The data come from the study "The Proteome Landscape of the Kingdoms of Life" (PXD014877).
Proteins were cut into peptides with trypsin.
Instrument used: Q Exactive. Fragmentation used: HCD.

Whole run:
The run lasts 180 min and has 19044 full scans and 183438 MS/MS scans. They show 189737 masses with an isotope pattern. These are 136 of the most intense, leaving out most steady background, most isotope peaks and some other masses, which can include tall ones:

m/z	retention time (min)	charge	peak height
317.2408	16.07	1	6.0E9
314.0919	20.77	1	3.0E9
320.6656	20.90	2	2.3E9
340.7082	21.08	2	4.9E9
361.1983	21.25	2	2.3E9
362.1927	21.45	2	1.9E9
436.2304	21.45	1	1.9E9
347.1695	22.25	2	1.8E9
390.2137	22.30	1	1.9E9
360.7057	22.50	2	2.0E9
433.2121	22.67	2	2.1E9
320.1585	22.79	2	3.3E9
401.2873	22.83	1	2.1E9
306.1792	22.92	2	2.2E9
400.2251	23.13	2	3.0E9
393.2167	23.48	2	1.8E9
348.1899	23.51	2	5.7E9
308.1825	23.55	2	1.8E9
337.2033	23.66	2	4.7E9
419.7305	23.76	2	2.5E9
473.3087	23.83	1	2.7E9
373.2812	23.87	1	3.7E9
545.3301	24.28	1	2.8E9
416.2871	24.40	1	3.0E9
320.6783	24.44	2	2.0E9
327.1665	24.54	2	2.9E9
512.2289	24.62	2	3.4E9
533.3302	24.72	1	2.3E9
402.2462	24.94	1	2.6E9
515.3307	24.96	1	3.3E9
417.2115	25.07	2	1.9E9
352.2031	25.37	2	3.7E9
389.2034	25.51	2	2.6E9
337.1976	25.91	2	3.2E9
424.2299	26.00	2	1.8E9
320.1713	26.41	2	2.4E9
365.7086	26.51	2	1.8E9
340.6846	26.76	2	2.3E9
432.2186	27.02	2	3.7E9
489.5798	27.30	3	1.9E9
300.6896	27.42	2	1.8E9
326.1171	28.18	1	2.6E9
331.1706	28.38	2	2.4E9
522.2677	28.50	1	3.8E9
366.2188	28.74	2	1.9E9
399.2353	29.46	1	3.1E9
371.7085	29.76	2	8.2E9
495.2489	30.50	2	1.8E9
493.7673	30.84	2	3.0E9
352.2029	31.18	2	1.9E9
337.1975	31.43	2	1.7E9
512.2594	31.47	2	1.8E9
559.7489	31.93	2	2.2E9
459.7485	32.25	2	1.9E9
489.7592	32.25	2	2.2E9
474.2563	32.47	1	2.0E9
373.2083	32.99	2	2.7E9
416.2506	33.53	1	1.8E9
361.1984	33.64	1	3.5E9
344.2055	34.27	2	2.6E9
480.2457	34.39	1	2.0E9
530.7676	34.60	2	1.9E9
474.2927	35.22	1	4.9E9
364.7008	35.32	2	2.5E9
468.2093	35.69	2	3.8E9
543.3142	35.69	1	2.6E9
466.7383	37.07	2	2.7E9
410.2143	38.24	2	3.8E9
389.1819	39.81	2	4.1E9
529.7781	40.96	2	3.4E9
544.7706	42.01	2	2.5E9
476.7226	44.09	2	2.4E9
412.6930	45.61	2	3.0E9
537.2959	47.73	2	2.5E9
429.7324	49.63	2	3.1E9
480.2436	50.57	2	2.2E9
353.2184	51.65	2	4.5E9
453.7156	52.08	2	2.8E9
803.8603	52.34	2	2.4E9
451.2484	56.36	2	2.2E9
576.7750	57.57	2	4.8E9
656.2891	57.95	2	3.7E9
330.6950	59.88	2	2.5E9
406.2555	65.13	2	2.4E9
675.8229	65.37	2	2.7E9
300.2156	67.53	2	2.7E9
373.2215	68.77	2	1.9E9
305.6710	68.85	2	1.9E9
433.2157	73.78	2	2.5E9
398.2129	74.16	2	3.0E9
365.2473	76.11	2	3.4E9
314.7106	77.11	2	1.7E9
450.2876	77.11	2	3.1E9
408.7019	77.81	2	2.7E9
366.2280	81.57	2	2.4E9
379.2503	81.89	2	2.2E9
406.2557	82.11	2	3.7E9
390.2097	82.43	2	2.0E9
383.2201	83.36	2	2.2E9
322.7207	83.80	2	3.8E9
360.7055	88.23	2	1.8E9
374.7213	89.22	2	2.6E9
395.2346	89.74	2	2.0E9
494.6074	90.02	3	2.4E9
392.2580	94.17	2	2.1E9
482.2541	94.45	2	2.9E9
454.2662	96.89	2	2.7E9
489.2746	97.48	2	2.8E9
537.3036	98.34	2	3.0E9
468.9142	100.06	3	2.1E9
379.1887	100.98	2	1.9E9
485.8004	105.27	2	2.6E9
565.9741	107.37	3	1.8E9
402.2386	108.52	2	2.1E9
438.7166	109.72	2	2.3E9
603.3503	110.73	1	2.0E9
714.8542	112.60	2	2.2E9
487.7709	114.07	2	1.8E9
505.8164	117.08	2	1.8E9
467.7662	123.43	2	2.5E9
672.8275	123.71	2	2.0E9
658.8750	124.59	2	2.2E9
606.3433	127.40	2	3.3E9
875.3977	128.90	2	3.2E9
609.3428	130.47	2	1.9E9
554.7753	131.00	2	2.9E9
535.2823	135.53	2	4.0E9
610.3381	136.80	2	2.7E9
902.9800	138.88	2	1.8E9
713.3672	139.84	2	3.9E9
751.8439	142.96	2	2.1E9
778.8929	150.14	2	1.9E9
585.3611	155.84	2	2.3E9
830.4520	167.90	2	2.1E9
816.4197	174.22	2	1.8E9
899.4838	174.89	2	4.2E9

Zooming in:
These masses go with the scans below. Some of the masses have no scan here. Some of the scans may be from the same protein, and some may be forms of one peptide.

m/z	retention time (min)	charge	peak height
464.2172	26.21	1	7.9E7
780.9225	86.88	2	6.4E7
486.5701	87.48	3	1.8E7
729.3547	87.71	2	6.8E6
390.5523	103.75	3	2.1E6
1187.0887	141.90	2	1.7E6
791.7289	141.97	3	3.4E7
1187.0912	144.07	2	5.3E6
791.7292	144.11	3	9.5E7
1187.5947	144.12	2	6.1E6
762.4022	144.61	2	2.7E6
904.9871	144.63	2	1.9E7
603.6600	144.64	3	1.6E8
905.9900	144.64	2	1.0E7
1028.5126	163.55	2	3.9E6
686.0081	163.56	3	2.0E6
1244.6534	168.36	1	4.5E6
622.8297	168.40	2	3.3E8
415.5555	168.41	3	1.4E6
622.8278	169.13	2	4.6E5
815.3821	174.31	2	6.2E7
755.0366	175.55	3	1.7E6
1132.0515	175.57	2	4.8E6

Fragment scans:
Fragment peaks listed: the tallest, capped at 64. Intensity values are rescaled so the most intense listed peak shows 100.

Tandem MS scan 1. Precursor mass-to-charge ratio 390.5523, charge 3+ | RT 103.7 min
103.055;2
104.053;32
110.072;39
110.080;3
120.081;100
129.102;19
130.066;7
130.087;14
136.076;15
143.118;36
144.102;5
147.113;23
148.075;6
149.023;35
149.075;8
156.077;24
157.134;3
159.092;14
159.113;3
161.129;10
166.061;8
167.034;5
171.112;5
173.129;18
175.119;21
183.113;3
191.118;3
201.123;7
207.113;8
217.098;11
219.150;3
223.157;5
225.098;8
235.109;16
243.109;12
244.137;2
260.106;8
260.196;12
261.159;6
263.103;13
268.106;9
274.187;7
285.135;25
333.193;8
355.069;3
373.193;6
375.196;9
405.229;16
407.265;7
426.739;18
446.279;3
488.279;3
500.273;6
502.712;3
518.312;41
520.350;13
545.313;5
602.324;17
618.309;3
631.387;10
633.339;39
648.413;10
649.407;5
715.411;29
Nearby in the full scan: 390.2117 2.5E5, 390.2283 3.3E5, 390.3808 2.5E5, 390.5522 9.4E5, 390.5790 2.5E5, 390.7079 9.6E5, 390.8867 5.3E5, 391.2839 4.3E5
Plausible peptides: {"AVFHINLAER": 0.99}
From: Leucine--tRNA ligase, cytoplasmic (LARS, A0A8V0Z3U7)
Peak identities: 120.081: F immonium | 110.072: H immonium | 143.118: a2 | 715.411: y6 | 175.119: y1 | 426.739: y7^2+ | 602.324: y5 | 375.196: y3 | 500.273: y8^2+ | 171.112: b2 | 488.279: y4

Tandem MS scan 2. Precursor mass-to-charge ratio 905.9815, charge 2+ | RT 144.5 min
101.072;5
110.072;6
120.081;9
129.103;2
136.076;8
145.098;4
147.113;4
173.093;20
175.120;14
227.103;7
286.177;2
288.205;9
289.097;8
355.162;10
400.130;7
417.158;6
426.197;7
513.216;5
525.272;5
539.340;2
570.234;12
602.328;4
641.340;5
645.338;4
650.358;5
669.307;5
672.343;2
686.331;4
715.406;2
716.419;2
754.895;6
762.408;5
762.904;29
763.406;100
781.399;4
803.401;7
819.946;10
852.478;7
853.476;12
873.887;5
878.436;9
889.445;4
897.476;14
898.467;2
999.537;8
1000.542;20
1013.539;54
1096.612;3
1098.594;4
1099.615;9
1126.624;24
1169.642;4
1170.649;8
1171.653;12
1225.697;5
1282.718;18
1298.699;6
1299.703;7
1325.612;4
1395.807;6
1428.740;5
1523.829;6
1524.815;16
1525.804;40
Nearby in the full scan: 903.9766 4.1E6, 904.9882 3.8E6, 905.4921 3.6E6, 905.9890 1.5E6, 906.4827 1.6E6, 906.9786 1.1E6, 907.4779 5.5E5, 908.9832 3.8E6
Plausible peptides: {"TAIPEQ(deam)AVFHINLAER at M+1": 0.85}
From: Leucine--tRNA ligase, cytoplasmic (LARS, A0A8V0Z3U7)
Peak identities: 763.406: y13^2+ M+1 | 762.904: y13^2+ | 173.093: b2 | 1000.542: y8 M+1 | 175.120: y1 | 853.476: y7 M+1 | 1171.653: y10 M+2 | 120.081: F immonium | 1170.649: y10 M+1 | 999.537: y8 | 1299.703: y11 M+1 | 852.478: y7 | 110.072: H immonium | 1298.699: y11 | 641.340: y11-NH3^2+ | 1169.642: y10 | 602.328: y5 | 145.098: a2 | 1098.594: y9 | 286.177: b3 | 715.406: y6

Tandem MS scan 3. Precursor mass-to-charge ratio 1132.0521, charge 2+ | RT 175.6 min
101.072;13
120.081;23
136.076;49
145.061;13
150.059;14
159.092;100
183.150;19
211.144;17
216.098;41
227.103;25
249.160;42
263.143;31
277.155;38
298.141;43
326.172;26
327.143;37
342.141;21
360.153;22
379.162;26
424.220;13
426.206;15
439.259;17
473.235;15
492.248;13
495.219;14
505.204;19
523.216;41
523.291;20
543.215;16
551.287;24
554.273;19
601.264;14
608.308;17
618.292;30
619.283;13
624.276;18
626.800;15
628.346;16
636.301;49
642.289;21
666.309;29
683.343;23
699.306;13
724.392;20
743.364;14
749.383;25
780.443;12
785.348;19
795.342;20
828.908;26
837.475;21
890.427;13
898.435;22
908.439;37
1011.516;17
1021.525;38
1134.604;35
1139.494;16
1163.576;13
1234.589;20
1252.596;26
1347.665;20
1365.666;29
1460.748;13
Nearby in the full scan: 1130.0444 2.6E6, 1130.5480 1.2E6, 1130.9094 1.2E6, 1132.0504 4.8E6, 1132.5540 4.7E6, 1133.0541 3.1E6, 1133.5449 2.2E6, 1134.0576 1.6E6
Plausible peptides: {"ASWPEAGPVDEILIGSSQYLM": 0.99}
From: Leucine--tRNA ligase, cytoplasmic (LARS, A0A8V0Z3U7)
Peak identities: 159.092: W immonium | 136.076: Y immonium | 298.141: int. PEA | 327.143: b3-H2O | 263.143: y2 | 1365.666: b13 | 379.162: int. SQY | 1252.596: b12 | 360.153: int. GSSQ | 898.435: y8 | 642.289: b6 | 1347.665: b13-H2O | 1234.589: b12-H2O | 785.348: y7 | 554.273: y4 | 624.276: b6-H2O | 1011.516: y9 | 1139.494: b11 | 426.206: y3 | 150.059: y1 | 101.072: Q immonium | 1460.748: b14-H2O | 492.248: int. SQYL | 699.306: b7

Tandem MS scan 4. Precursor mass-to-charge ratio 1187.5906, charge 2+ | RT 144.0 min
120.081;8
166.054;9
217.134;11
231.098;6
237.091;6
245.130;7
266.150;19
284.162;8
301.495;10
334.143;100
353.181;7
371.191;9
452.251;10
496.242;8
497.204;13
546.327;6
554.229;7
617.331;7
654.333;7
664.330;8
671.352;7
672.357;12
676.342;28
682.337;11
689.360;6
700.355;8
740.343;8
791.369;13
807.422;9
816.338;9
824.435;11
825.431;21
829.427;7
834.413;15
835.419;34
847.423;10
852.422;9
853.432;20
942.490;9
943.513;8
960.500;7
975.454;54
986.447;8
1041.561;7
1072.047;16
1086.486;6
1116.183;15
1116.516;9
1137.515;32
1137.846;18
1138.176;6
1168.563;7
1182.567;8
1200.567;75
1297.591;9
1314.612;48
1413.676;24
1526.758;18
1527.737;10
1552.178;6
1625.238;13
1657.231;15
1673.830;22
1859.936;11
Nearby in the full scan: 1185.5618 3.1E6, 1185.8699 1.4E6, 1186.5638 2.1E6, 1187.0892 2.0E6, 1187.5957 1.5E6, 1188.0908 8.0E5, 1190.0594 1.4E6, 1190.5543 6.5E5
Plausible peptides: {"TEPSVSVFLVNPQPSN(deam)GHFSTK at M+1": 0.80}
From: Leucine--tRNA ligase, cytoplasmic (LARS, A0A8V0Z3U7), if the peptide is right
Peak identities: 1200.567: y11 | 975.454: y9 | 1314.612: y12 | 676.342: y6 | 1413.676: y13 | 1673.830: y15 | 266.150: int. PSV-H2O | 1526.758: y14 | 1072.047: y20^2+ | 791.369: y7 | 672.357: a7 | 1859.936: y17 | 682.337: b7-H2O | 847.423: b8 | 942.490: b9-H2O | 1297.591: y12-NH3 | 371.191: int. PSVS | 1182.567: y11-H2O | 284.162: int. PSV | 700.355: b7 | 496.242: b5-H2O | 120.081: F immonium | 960.500: b9 | 617.331: int. PSVSVF | 1041.561: b10-H2O | 1086.486: y10-NH3 | 231.098: b2

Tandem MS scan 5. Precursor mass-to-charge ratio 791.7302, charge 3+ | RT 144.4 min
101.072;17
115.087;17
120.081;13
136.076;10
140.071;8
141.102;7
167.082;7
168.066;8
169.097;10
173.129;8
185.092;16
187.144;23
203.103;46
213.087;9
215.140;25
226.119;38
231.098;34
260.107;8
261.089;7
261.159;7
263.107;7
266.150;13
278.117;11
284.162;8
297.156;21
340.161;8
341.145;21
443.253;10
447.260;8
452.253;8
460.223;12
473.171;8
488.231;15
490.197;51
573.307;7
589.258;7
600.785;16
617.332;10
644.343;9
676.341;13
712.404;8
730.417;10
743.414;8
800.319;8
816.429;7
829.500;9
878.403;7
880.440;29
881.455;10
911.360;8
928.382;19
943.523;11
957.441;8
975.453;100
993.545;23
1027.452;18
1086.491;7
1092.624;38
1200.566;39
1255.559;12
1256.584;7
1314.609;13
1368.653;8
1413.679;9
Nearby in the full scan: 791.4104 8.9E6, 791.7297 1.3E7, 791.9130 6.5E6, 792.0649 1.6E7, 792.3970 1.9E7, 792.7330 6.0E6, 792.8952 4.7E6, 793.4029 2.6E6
Plausible peptides: {"TEPSVSVFLVNPQPSN(deam)GHFSTK": 0.85}
From: Leucine--tRNA ligase, cytoplasmic (LARS, A0A8V0Z3U7)
Peak identities: 975.453: y9 | 203.103: a2 | 1200.566: y11 | 231.098: b2 | 101.072: Q immonium | 600.785: y11^2+ | 488.231: y9^2+ | 266.150: int. PSV-H2O | 1314.609: y12 | 120.081: F immonium | 676.341: y6 | 617.332: int. PSVSVF | 213.087: b2-H2O | 1413.679: y13 | 284.162: int. PSV | 957.441: y9-H2O | 340.161: int. NPQ | 447.260: int. SVFL | 878.403: y8 | 1086.491: y10-NH3

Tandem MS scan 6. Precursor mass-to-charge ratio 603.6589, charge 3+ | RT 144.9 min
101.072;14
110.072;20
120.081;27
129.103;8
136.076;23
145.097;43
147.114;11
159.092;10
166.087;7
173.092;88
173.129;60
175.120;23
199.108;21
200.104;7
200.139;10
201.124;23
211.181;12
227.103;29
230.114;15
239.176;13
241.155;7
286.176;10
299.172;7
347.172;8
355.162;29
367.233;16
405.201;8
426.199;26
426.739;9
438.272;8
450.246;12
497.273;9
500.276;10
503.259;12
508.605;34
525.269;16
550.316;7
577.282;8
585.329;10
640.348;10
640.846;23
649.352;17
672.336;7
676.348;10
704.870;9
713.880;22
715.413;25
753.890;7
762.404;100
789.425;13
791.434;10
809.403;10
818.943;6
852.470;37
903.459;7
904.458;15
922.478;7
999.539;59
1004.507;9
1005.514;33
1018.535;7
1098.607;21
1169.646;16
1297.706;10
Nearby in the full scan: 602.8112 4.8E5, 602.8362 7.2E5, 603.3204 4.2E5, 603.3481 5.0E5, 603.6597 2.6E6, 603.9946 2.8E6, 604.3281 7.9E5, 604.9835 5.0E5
Compared with scan 1, this peptide measures about 639.32 Da heavier. Recurring here: that scan's y1, y6, y7^2+ and y8^2+.
Plausible peptides: {"TAIPEQAVFHINLAER": 0.99}
From: Leucine--tRNA ligase, cytoplasmic (LARS, A0A8V0Z3U7)
Peak identities: 762.404: y13^2+ | 173.092: b2 | 999.539: y8 | 145.097: a2 | 852.470: y7 | 508.605: y13^3+ | 227.103: int. PE | 355.162: int. PEQ | 120.081: F immonium | 426.199: int. PEQA | 715.413: y6 | 175.120: y1 | 640.846: y11-NH3^2+ | 713.880: y12^2+ | 199.108: int. PE-CO | 1098.607: y9 | 110.072: H immonium | 649.352: y11^2+ | 1169.646: y10 | 525.269: int. PEQAV | 101.072: Q immonium | 500.276: y8^2+ | 286.176: b3 | 1297.706: y11 | 585.329: y10^2+ | 640.348: y11-H2O^2+ | 426.739: y7^2+ | 704.870: y12-H2O^2+ | 753.890: y13-NH3^2+ | 672.336: int. PEQAVF | 200.104: int. QA | 299.172: int. QAV | 818.943: y14^2+

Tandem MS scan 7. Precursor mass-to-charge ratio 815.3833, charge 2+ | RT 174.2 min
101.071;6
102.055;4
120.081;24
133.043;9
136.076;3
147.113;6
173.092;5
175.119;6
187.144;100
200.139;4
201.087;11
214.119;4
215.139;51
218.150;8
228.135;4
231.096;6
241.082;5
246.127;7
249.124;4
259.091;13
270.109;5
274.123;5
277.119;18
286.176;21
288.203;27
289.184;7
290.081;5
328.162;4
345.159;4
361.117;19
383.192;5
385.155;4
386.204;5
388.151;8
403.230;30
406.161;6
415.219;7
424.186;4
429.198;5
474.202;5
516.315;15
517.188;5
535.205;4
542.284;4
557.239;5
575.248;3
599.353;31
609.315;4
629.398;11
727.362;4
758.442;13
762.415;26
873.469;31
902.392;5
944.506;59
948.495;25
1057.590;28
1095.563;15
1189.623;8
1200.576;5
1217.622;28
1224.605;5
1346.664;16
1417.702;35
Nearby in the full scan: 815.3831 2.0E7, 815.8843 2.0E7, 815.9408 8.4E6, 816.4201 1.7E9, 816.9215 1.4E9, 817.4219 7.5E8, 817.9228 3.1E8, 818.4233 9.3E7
Plausible peptides: {"EEFEFWYPVDLR": 0.99}
From: Leucine--tRNA ligase, cytoplasmic (LARS, A0A8V0Z3U7)
Peak identities: 599.353: y5 | 403.230: y3 | 288.203: y2 | 762.415: y6 | 948.495: y7 | 120.081: F immonium | 1095.563: y8 | 259.091: b2 | 388.151: b3-H2O | 406.161: b3 | 231.096: a2 | 175.119: y1 | 1224.605: y9 | 517.188: b4-H2O | 241.082: b2-H2O | 386.204: y3-NH3 | 102.055: a1 | 424.186: int. FEF | 535.205: b4 | 136.076: Y immonium

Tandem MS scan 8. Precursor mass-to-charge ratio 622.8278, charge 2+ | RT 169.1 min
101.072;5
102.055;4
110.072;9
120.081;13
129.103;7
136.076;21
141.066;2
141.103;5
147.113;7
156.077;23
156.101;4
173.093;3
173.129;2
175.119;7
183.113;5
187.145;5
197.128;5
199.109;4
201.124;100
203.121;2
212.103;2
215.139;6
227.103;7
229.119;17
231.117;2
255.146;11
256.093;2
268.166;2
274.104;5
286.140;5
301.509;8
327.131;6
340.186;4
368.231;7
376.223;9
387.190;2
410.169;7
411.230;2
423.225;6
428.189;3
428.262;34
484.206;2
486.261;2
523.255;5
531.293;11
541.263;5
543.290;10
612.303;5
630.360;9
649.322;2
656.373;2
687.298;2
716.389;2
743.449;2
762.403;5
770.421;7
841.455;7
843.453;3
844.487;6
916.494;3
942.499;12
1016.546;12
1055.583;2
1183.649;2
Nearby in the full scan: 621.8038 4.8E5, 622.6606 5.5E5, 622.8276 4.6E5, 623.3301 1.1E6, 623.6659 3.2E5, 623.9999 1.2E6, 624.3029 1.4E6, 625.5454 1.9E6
Plausible peptides: {"DIGDTIVYLVH": 0.99}
From: Leucine--tRNA ligase, cytoplasmic (LARS, A0A8V0Z3U7)
Peak identities: 201.124: a2 | 156.077: y1 | 136.076: Y immonium | 229.119: b2 | 1016.546: y9 | 255.146: y2 | 531.293: y4 | 110.072: H immonium | 630.360: y5 | 376.223: int. IVY | 368.231: y3 | 215.139: int. TI | 844.487: y7 | 187.145: int. TI-CO | 197.128: int. TI-H2O | 274.104: int. GDT | 286.140: b3 | 256.093: int. GDT-H2O | 387.190: int. IGDT | 484.206: b5-H2O | 743.449: y6

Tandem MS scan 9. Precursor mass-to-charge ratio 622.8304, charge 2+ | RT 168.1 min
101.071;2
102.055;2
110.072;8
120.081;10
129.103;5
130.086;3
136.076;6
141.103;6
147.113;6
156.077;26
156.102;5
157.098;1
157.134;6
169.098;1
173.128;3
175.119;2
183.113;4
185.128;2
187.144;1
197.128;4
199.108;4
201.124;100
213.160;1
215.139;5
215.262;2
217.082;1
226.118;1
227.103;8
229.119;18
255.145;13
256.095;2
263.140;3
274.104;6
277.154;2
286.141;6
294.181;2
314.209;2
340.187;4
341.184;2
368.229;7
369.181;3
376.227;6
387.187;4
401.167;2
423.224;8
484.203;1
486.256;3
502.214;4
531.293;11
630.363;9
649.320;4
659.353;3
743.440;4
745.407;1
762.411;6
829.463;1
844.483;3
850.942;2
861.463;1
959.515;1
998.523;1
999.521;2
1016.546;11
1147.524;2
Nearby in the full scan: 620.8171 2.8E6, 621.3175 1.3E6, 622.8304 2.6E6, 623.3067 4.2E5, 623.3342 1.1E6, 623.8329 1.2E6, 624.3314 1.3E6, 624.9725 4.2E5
The same precursor as scan 8. The peaks in common include that scan's y1, y2, y3, y4, y5, y6, y7 and y9.
Plausible peptides: {"DIGDTIVYLVH": 0.99}
From: Leucine--tRNA ligase, cytoplasmic (LARS, A0A8V0Z3U7)
Peak identities: 201.124: a2 | 156.077: y1 | 229.119: b2 | 255.145: y2 | 1016.546: y9 | 531.293: y4 | 630.363: y5 | 110.072: H immonium | 368.229: y3 | 136.076: Y immonium | 376.227: int. IVY | 274.104: int. GDT | 286.141: b3 | 215.139: int. TI | 197.128: int. TI-H2O | 387.187: int. IGDT | 743.440: y6 | 502.214: b5 | 844.483: y7 | 263.140: int. VY | 277.154: int. YL | 314.209: int. TIV | 999.521: y9-H2O M+1 | 401.167: b4 | 256.095: int. GDT-H2O | 187.144: int. TI-CO | 959.515: y8 | 217.082: int. DT | 998.523: y9-H2O | 484.203: b5-H2O | 213.160: int. IV

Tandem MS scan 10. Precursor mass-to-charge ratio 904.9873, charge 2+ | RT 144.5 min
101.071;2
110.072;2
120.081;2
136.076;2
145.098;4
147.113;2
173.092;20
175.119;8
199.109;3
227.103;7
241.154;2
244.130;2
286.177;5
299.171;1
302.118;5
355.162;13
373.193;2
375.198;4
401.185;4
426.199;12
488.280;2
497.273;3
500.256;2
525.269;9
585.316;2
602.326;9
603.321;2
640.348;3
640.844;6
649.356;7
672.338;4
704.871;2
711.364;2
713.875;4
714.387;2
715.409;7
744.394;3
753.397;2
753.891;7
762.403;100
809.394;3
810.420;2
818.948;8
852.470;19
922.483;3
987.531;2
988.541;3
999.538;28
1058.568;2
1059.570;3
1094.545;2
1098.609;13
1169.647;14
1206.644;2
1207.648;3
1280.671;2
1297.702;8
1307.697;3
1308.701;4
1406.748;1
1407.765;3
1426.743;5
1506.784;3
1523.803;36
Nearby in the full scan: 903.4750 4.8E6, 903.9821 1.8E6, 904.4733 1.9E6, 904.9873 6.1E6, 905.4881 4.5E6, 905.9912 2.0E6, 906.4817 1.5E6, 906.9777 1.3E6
Same neutral mass as scan 6, in a different charge state and at about the same time. Shared peaks include scan 6's y8, y9, y10, y11, y11^2+, y12^2+, y13^2+ and y14^2+.
Plausible peptides: {"TAIPEQAVFHINLAER": 0.99}
From: Leucine--tRNA ligase, cytoplasmic (LARS, A0A8V0Z3U7)
Peak identities: 762.403: y13^2+ | 1523.803: y13 | 999.538: y8 | 173.092: b2 | 852.470: y7 | 1169.647: y10 | 355.162: int. PEQ | 1098.609: y9 | 426.199: int. PEQA | 602.326: y5 | 525.269: int. PEQAV | 175.119: y1 | 818.948: y14^2+ | 1297.702: y11 | 227.103: int. PE | 715.409: y6 | 753.891: y13-NH3^2+ | 649.356: y11^2+ | 640.844: y11-NH3^2+ | 286.177: b3 | 1426.743: y12 | 713.875: y12^2+ | 145.098: a2 | 672.338: int. PEQAVF | 375.198: y3 | 1207.648: b11 | 199.109: int. PE-CO | 1506.784: y13-NH3 | 640.348: y11-H2O^2+ | 110.072: H immonium | 488.280: y4 | 101.071: Q immonium | 120.081: F immonium | 711.364: b7 | 1280.671: y11-NH3 | 704.871: y12-H2O^2+ | 299.171: int. QAV

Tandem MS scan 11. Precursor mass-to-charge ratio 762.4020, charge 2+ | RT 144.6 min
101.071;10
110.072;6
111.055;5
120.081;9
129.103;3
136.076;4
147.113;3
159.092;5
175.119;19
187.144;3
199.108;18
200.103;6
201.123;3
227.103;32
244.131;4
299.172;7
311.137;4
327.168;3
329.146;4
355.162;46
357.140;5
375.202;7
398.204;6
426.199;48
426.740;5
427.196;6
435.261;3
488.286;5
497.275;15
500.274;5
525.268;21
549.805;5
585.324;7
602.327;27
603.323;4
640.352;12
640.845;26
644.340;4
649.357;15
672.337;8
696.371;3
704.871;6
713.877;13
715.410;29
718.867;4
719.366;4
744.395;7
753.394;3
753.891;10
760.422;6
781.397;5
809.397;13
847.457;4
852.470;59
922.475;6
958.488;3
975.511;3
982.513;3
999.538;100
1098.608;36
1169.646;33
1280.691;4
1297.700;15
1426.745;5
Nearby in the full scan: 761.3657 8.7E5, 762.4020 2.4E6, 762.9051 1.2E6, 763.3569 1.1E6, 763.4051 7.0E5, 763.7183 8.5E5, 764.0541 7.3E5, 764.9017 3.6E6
Compared with scan 6, the neutral mass is about 285.17 Da lighter. The two peak together, so the shorter may have broken off the longer in the ion source. Shared peaks include that scan's y8, y8^2+, y9, y10, y10^2+, y11, y11^2+ and y12^2+.
Plausible peptides: {"PEQAVFHINLAER": 0.99}
From: Leucine--tRNA ligase, cytoplasmic (LARS, A0A8V0Z3U7)
Peak identities: 999.538: y8 | 852.470: y7 | 426.199: b4 | 355.162: b3 | 1098.608: y9 | 1169.646: y10 | 227.103: b2 | 715.410: y6 | 602.327: y5 | 640.845: y11-NH3^2+ | 525.268: b5 | 175.119: y1 | 199.108: a2 | 497.275: a5 | 1297.700: y11 | 649.357: y11^2+ | 713.877: y12^2+ | 809.397: b7 | 640.352: y11-H2O^2+ | 753.891: precursor-NH3^2+ | 101.071: Q immonium | 120.081: F immonium | 672.337: b6 | 585.324: y10^2+ | 299.172: int. QAV | 375.202: y3 | 110.072: H immonium | 922.475: b8 | 704.871: y12-H2O^2+ | 200.103: int. QA | 398.204: a4 | 426.740: y7^2+ | 1426.745: y12 | 500.274: y8^2+ | 549.805: y9^2+ | 488.286: y4 | 781.397: a7 | 329.146: int. EQA | 644.340: a6 | 311.137: int. EQA-H2O | 753.394: precursor-H2O^2+ | 327.168: a3 | 982.513: y8-NH3

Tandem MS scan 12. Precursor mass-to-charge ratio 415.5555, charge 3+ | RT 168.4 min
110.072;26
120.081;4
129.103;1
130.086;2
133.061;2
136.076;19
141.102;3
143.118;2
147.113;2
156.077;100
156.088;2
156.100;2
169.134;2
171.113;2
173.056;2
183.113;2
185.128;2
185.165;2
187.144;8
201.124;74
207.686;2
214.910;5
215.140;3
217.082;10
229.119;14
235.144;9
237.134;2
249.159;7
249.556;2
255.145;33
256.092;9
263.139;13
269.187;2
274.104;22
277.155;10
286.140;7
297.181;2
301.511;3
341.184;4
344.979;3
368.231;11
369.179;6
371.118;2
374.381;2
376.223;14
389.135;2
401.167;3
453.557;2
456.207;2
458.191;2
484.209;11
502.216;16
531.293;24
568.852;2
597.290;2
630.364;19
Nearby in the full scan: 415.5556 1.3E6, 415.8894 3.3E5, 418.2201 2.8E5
Same neutral mass as scan 9, at another charge and at about the same time. The peaks in common include that scan's b3, b4, b5, y1, y2, y3, y4 and y5.
Plausible peptides: {"DIGDTIVYLVH": 0.99}
From: Leucine--tRNA ligase, cytoplasmic (LARS, A0A8V0Z3U7)
Peak identities: 156.077: y1 | 201.124: a2 | 255.145: y2 | 110.072: H immonium | 531.293: y4 | 274.104: int. GDT | 630.364: y5 | 136.076: Y immonium | 502.216: b5 | 229.119: b2 | 376.223: int. IVY | 263.139: int. VY | 484.209: b5-H2O | 368.231: y3 | 217.082: int. DT | 277.155: int. YL | 235.144: int. VY-CO | 256.092: int. GDT-H2O | 187.144: int. TI-CO | 249.159: int. YL-CO | 286.140: b3 | 215.140: int. TI | 401.167: b4 | 237.134: y2-H2O | 173.056: int. GD | 171.113: int. IG | 597.290: b6-H2O | 143.118: int. IG-CO

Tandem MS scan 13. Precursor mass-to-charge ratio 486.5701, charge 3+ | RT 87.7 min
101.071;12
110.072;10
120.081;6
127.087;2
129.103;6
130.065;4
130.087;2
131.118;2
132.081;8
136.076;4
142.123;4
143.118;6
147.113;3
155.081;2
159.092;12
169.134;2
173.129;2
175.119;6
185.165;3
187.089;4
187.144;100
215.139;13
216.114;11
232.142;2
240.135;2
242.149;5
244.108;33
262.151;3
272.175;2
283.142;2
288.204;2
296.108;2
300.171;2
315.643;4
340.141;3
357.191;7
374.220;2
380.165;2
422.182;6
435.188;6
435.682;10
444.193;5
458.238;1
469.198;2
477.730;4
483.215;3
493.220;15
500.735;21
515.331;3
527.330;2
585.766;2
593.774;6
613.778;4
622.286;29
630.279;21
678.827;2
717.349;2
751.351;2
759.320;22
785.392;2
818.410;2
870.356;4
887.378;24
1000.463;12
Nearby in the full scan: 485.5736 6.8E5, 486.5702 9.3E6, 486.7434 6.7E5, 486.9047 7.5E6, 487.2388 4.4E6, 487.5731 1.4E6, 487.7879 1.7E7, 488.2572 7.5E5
Plausible peptides: {"TLGWLQEHAC(cam)SR": 0.99}
From: Leucine--tRNA ligase, cytoplasmic (LARS, A0A8V0Z3U7)
Peak identities: 187.144: a2 | 244.108: int. GW | 622.286: y10^2+ | 887.378: y7 | 759.320: y6 | 630.279: y5 | 500.735: y8^2+ | 493.220: y4 | 215.139: b2 | 1000.463: y8 | 159.092: W immonium | 101.071: Q immonium | 216.114: int. GW-CO | 110.072: H immonium | 435.682: y7-NH3^2+ | 357.191: int. LGW | 175.119: y1 | 435.188: y7-H2O^2+ | 593.774: y9^2+ | 422.182: y3 | 242.149: int. LQ | 444.193: y7^2+ | 613.778: y10-NH3^2+ | 315.643: y5^2+ | 870.356: y7-NH3 | 262.151: y2 | 380.165: y6^2+ | 272.175: int. WL-CO | 678.827: y11^2+ | 300.171: int. WL | 458.238: b4

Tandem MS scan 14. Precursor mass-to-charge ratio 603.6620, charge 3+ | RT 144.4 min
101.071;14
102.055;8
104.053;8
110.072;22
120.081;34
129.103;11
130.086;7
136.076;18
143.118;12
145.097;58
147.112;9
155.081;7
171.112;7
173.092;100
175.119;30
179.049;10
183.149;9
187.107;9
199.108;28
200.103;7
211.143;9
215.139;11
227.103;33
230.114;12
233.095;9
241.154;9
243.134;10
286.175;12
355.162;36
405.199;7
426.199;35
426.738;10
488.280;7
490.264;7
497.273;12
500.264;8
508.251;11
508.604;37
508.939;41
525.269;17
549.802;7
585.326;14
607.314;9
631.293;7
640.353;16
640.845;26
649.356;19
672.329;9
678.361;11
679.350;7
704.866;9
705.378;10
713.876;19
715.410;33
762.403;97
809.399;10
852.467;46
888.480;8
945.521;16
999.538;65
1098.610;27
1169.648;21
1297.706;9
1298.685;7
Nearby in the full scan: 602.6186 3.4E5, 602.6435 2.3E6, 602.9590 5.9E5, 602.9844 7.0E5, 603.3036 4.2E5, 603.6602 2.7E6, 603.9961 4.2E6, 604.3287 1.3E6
Same neutral mass as scan 10, at another charge and at about the same time. Shared peaks include that scan's y7, y8, y9, y10, y11, y11^2+, y12^2+ and y13^2+.
Plausible peptides: {"TAIPEQAVFHINLAER": 0.99}
From: Leucine--tRNA ligase, cytoplasmic (LARS, A0A8V0Z3U7)
Peak identities: 173.092: b2 | 762.403: y13^2+ | 999.538: y8 | 145.097: a2 | 852.467: y7 | 508.939: y13^3+ M+1 | 508.604: y13^3+ | 355.162: int. PEQ | 426.199: int. PEQA | 120.081: F immonium | 227.103: int. PE | 715.410: y6 | 175.119: y1 | 199.108: int. PE-CO | 1098.610: y9 | 640.845: y11-NH3^2+ | 110.072: H immonium | 1169.648: y10 | 649.356: y11^2+ | 713.876: y12^2+ | 525.269: int. PEQAV | 640.353: y11-H2O^2+ | 101.071: Q immonium | 585.326: y10^2+ | 143.118: int. AV-CO | 286.175: b3 | 426.738: y7^2+ | 1297.706: y11 | 704.866: y12-H2O^2+ | 211.143: int. IP | 183.149: int. IP-CO | 102.055: E immonium | 171.112: int. AV | 488.280: y4 | 200.103: int. QA | 549.802: y9^2+ | 155.081: b2-H2O

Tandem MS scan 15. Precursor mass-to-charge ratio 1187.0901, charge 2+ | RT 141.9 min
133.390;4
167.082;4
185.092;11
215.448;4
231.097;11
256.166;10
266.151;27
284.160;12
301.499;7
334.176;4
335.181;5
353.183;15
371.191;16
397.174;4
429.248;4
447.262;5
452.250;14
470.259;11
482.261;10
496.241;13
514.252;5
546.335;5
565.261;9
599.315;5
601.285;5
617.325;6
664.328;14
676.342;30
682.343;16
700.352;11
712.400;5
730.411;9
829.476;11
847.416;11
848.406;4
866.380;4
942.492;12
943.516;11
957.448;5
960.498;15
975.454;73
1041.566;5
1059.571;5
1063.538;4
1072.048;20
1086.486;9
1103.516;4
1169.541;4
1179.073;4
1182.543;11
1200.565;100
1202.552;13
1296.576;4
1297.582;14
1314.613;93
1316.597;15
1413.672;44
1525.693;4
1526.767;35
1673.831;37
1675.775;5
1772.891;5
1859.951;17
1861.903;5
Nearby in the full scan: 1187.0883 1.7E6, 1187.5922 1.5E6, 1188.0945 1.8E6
Same neutral mass as scan 5, in a different charge state, but 2 min earlier. Shared peaks include scan 5's b2, y6, y9, y11, y12 and y13.
Plausible peptides: {"TEPSVSVFLVNPQPSN(deam)GHFSTK": 0.95}
From: Leucine--tRNA ligase, cytoplasmic (LARS, A0A8V0Z3U7)
Peak identities: 1200.565: y11 | 1314.613: y12 | 975.454: y9 | 1413.672: y13 | 1673.831: y15 | 1526.767: y14 | 676.342: y6 | 266.151: int. PSV-H2O | 1072.048: y20^2+ | 1859.951: y17 | 371.191: int. PSVS | 682.343: b7-H2O | 960.498: b9 | 1297.582: y12-NH3 | 496.241: b5-H2O | 942.492: b9-H2O | 284.160: int. PSV | 185.092: int. PS | 700.352: b7 | 1182.543: y11-H2O | 470.259: int. PSVSV | 231.097: b2 | 847.416: b8 | 482.261: y4 | 1086.486: y10-NH3 | 1772.891: y16 | 957.448: y9-H2O | 1059.571: b10 | 514.252: b5 | 447.262: int. SVFL | 1041.566: b10-H2O | 601.285: b6 | 397.174: b4-H2O | 1103.516: y10 | 334.176: int. SVF | 167.082: int. PS-H2O | 1063.538: y20-NH3^2+

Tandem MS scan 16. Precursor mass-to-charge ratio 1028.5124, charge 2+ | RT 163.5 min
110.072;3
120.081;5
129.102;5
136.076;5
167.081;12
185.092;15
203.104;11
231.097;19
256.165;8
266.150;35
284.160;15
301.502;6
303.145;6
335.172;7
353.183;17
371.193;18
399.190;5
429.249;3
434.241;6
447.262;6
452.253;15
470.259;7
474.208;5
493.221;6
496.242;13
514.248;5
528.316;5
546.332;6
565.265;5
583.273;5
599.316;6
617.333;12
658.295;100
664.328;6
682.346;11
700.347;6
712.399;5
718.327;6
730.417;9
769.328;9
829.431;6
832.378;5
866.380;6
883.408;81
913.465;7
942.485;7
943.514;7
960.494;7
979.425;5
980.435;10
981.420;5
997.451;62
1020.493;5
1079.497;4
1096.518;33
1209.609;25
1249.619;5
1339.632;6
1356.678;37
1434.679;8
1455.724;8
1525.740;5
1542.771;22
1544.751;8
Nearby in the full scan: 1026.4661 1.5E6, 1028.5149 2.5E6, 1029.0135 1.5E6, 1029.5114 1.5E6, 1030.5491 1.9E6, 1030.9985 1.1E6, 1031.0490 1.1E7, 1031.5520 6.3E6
Relative to scan 15, this peptide measures about 317.16 Da lighter. Shared peaks include that scan's b2, b5, b7 and b9. Moved by the same mass: that scan's y9 to 658.295 (y6 here), y11 to 883.408 (y8 here), y12 to 997.451 (y9 here), y13 to 1096.518 (y10 here), y14 to 1209.609 (y11 here).
Plausible peptides: {"TEPSVSVFLVNPQPSNGHF": 0.99}
From: Leucine--tRNA ligase, cytoplasmic (LARS, A0A8V0Z3U7)
Peak identities: 658.295: y6 | 883.408: y8 | 997.451: y9 | 1356.678: y12 | 266.150: int. PSV-H2O | 1096.518: y10 | 1209.609: y11 | 1542.771: y14 | 231.097: b2 | 371.193: int. PSVS | 284.160: int. PSV | 185.092: int. PS | 496.242: b5-H2O | 617.333: int. PSVSVF | 167.081: int. PS-H2O | 682.346: b7-H2O | 203.104: a2 | 980.435: y9-NH3 | 769.328: y7-NH3 | 1455.724: y13 | 470.259: int. PSVSV | 913.465: y17^2+ | 942.485: b9-H2O | 960.494: b9 | 303.145: y2 | 866.380: y8-NH3 | 1339.632: y12-NH3 | 447.262: int. SVFL | 700.347: b7 | 514.248: b5 | 474.208: y4 | 1525.740: y14-NH3 | 583.273: b6-H2O | 120.081: F immonium | 979.425: y9-H2O | 1079.497: y10-NH3 | 110.072: H immonium

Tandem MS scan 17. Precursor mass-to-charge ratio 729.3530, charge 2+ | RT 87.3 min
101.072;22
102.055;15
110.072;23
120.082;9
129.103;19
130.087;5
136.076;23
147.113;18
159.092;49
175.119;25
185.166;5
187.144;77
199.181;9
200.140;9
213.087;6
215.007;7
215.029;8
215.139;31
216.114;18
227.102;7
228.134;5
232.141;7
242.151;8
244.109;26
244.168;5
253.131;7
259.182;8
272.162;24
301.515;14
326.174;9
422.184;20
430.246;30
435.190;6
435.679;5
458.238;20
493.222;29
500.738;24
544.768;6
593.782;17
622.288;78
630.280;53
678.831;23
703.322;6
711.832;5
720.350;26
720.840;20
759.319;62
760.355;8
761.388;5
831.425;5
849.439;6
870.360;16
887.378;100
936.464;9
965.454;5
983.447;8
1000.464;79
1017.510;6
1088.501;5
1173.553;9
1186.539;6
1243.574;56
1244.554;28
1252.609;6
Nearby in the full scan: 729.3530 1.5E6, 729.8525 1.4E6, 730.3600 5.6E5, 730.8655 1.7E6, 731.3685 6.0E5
The same neutral mass as scan 13, at another charge and at about the same time. Shared peaks include scan 13's y5, y6, y7, y8, y8^2+, y9^2+, y10^2+ and y11^2+.
Plausible peptides: {"TLGWLQEHAC(cam)SR": 0.99}
From: Leucine--tRNA ligase, cytoplasmic (LARS, A0A8V0Z3U7)
Peak identities: 887.378: y7 | 1000.464: y8 | 622.288: y10^2+ | 187.144: a2 | 759.319: y6 | 1243.574: y10 | 630.280: y5 | 159.092: W immonium | 215.139: b2 | 430.246: a4 | 493.222: y4 | 244.109: int. GW | 720.350: precursor-H2O^2+ | 175.119: y1 | 272.162: b3 | 500.738: y8^2+ | 678.831: y11^2+ | 110.072: H immonium | 101.072: Q immonium | 458.238: b4 | 422.184: y3 | 720.840: precursor-NH3^2+ | 216.114: int. GW-CO | 593.782: y9^2+ | 870.360: y7-NH3 | 102.055: E immonium | 242.151: int. LQ | 983.447: y8-NH3 | 1186.539: y9 | 435.190: y7-H2O^2+ | 244.168: a3 | 435.679: y7-NH3^2+

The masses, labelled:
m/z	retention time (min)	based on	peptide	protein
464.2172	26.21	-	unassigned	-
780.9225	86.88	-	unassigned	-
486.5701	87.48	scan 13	TLGWLQEHAC(cam)SR	LARS
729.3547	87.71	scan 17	TLGWLQEHAC(cam)SR	LARS
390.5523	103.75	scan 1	AVFHINLAER	LARS
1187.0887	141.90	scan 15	TEPSVSVFLVNPQPSN(deam)GHFSTK	LARS
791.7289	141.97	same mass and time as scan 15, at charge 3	TEPSVSVFLVNPQPSN(deam)GHFSTK	LARS
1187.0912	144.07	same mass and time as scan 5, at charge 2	TEPSVSVFLVNPQPSN(deam)GHFSTK	LARS
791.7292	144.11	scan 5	TEPSVSVFLVNPQPSN(deam)GHFSTK	LARS
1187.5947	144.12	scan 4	TEPSVSVFLVNPQPSN(deam)GHFSTK at M+1 (uncertain)	LARS, if the peptide is right
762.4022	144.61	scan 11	PEQAVFHINLAER	LARS
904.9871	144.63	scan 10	TAIPEQAVFHINLAER	LARS
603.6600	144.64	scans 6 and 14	TAIPEQAVFHINLAER	LARS
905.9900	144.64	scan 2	TAIPEQ(deam)AVFHINLAER at M+1	LARS
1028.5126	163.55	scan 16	TEPSVSVFLVNPQPSNGHF	LARS
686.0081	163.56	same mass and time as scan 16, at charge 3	TEPSVSVFLVNPQPSNGHF	LARS
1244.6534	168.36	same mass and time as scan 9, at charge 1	DIGDTIVYLVH	LARS
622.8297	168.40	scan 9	DIGDTIVYLVH	LARS
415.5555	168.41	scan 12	DIGDTIVYLVH	LARS
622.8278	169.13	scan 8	DIGDTIVYLVH	LARS
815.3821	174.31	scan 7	EEFEFWYPVDLR	LARS
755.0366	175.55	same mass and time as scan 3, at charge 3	ASWPEAGPVDEILIGSSQYLM	LARS
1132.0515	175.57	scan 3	ASWPEAGPVDEILIGSSQYLM	LARS

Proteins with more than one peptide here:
- Scans 1, 2, 3, 5, 6, 7, 8, 9, 10, 11, 12, 13, 14, 15, 16 and 17: 9 peptides of Leucine--tRNA ligase, cytoplasmic (LARS, A0A8V0Z3U7). These scans cover residues 606-617, 702-713, 925-945, 1105-1126, 1181-1196 and 1208-1218 of its 1218 residues. Scan 4 may belong here too.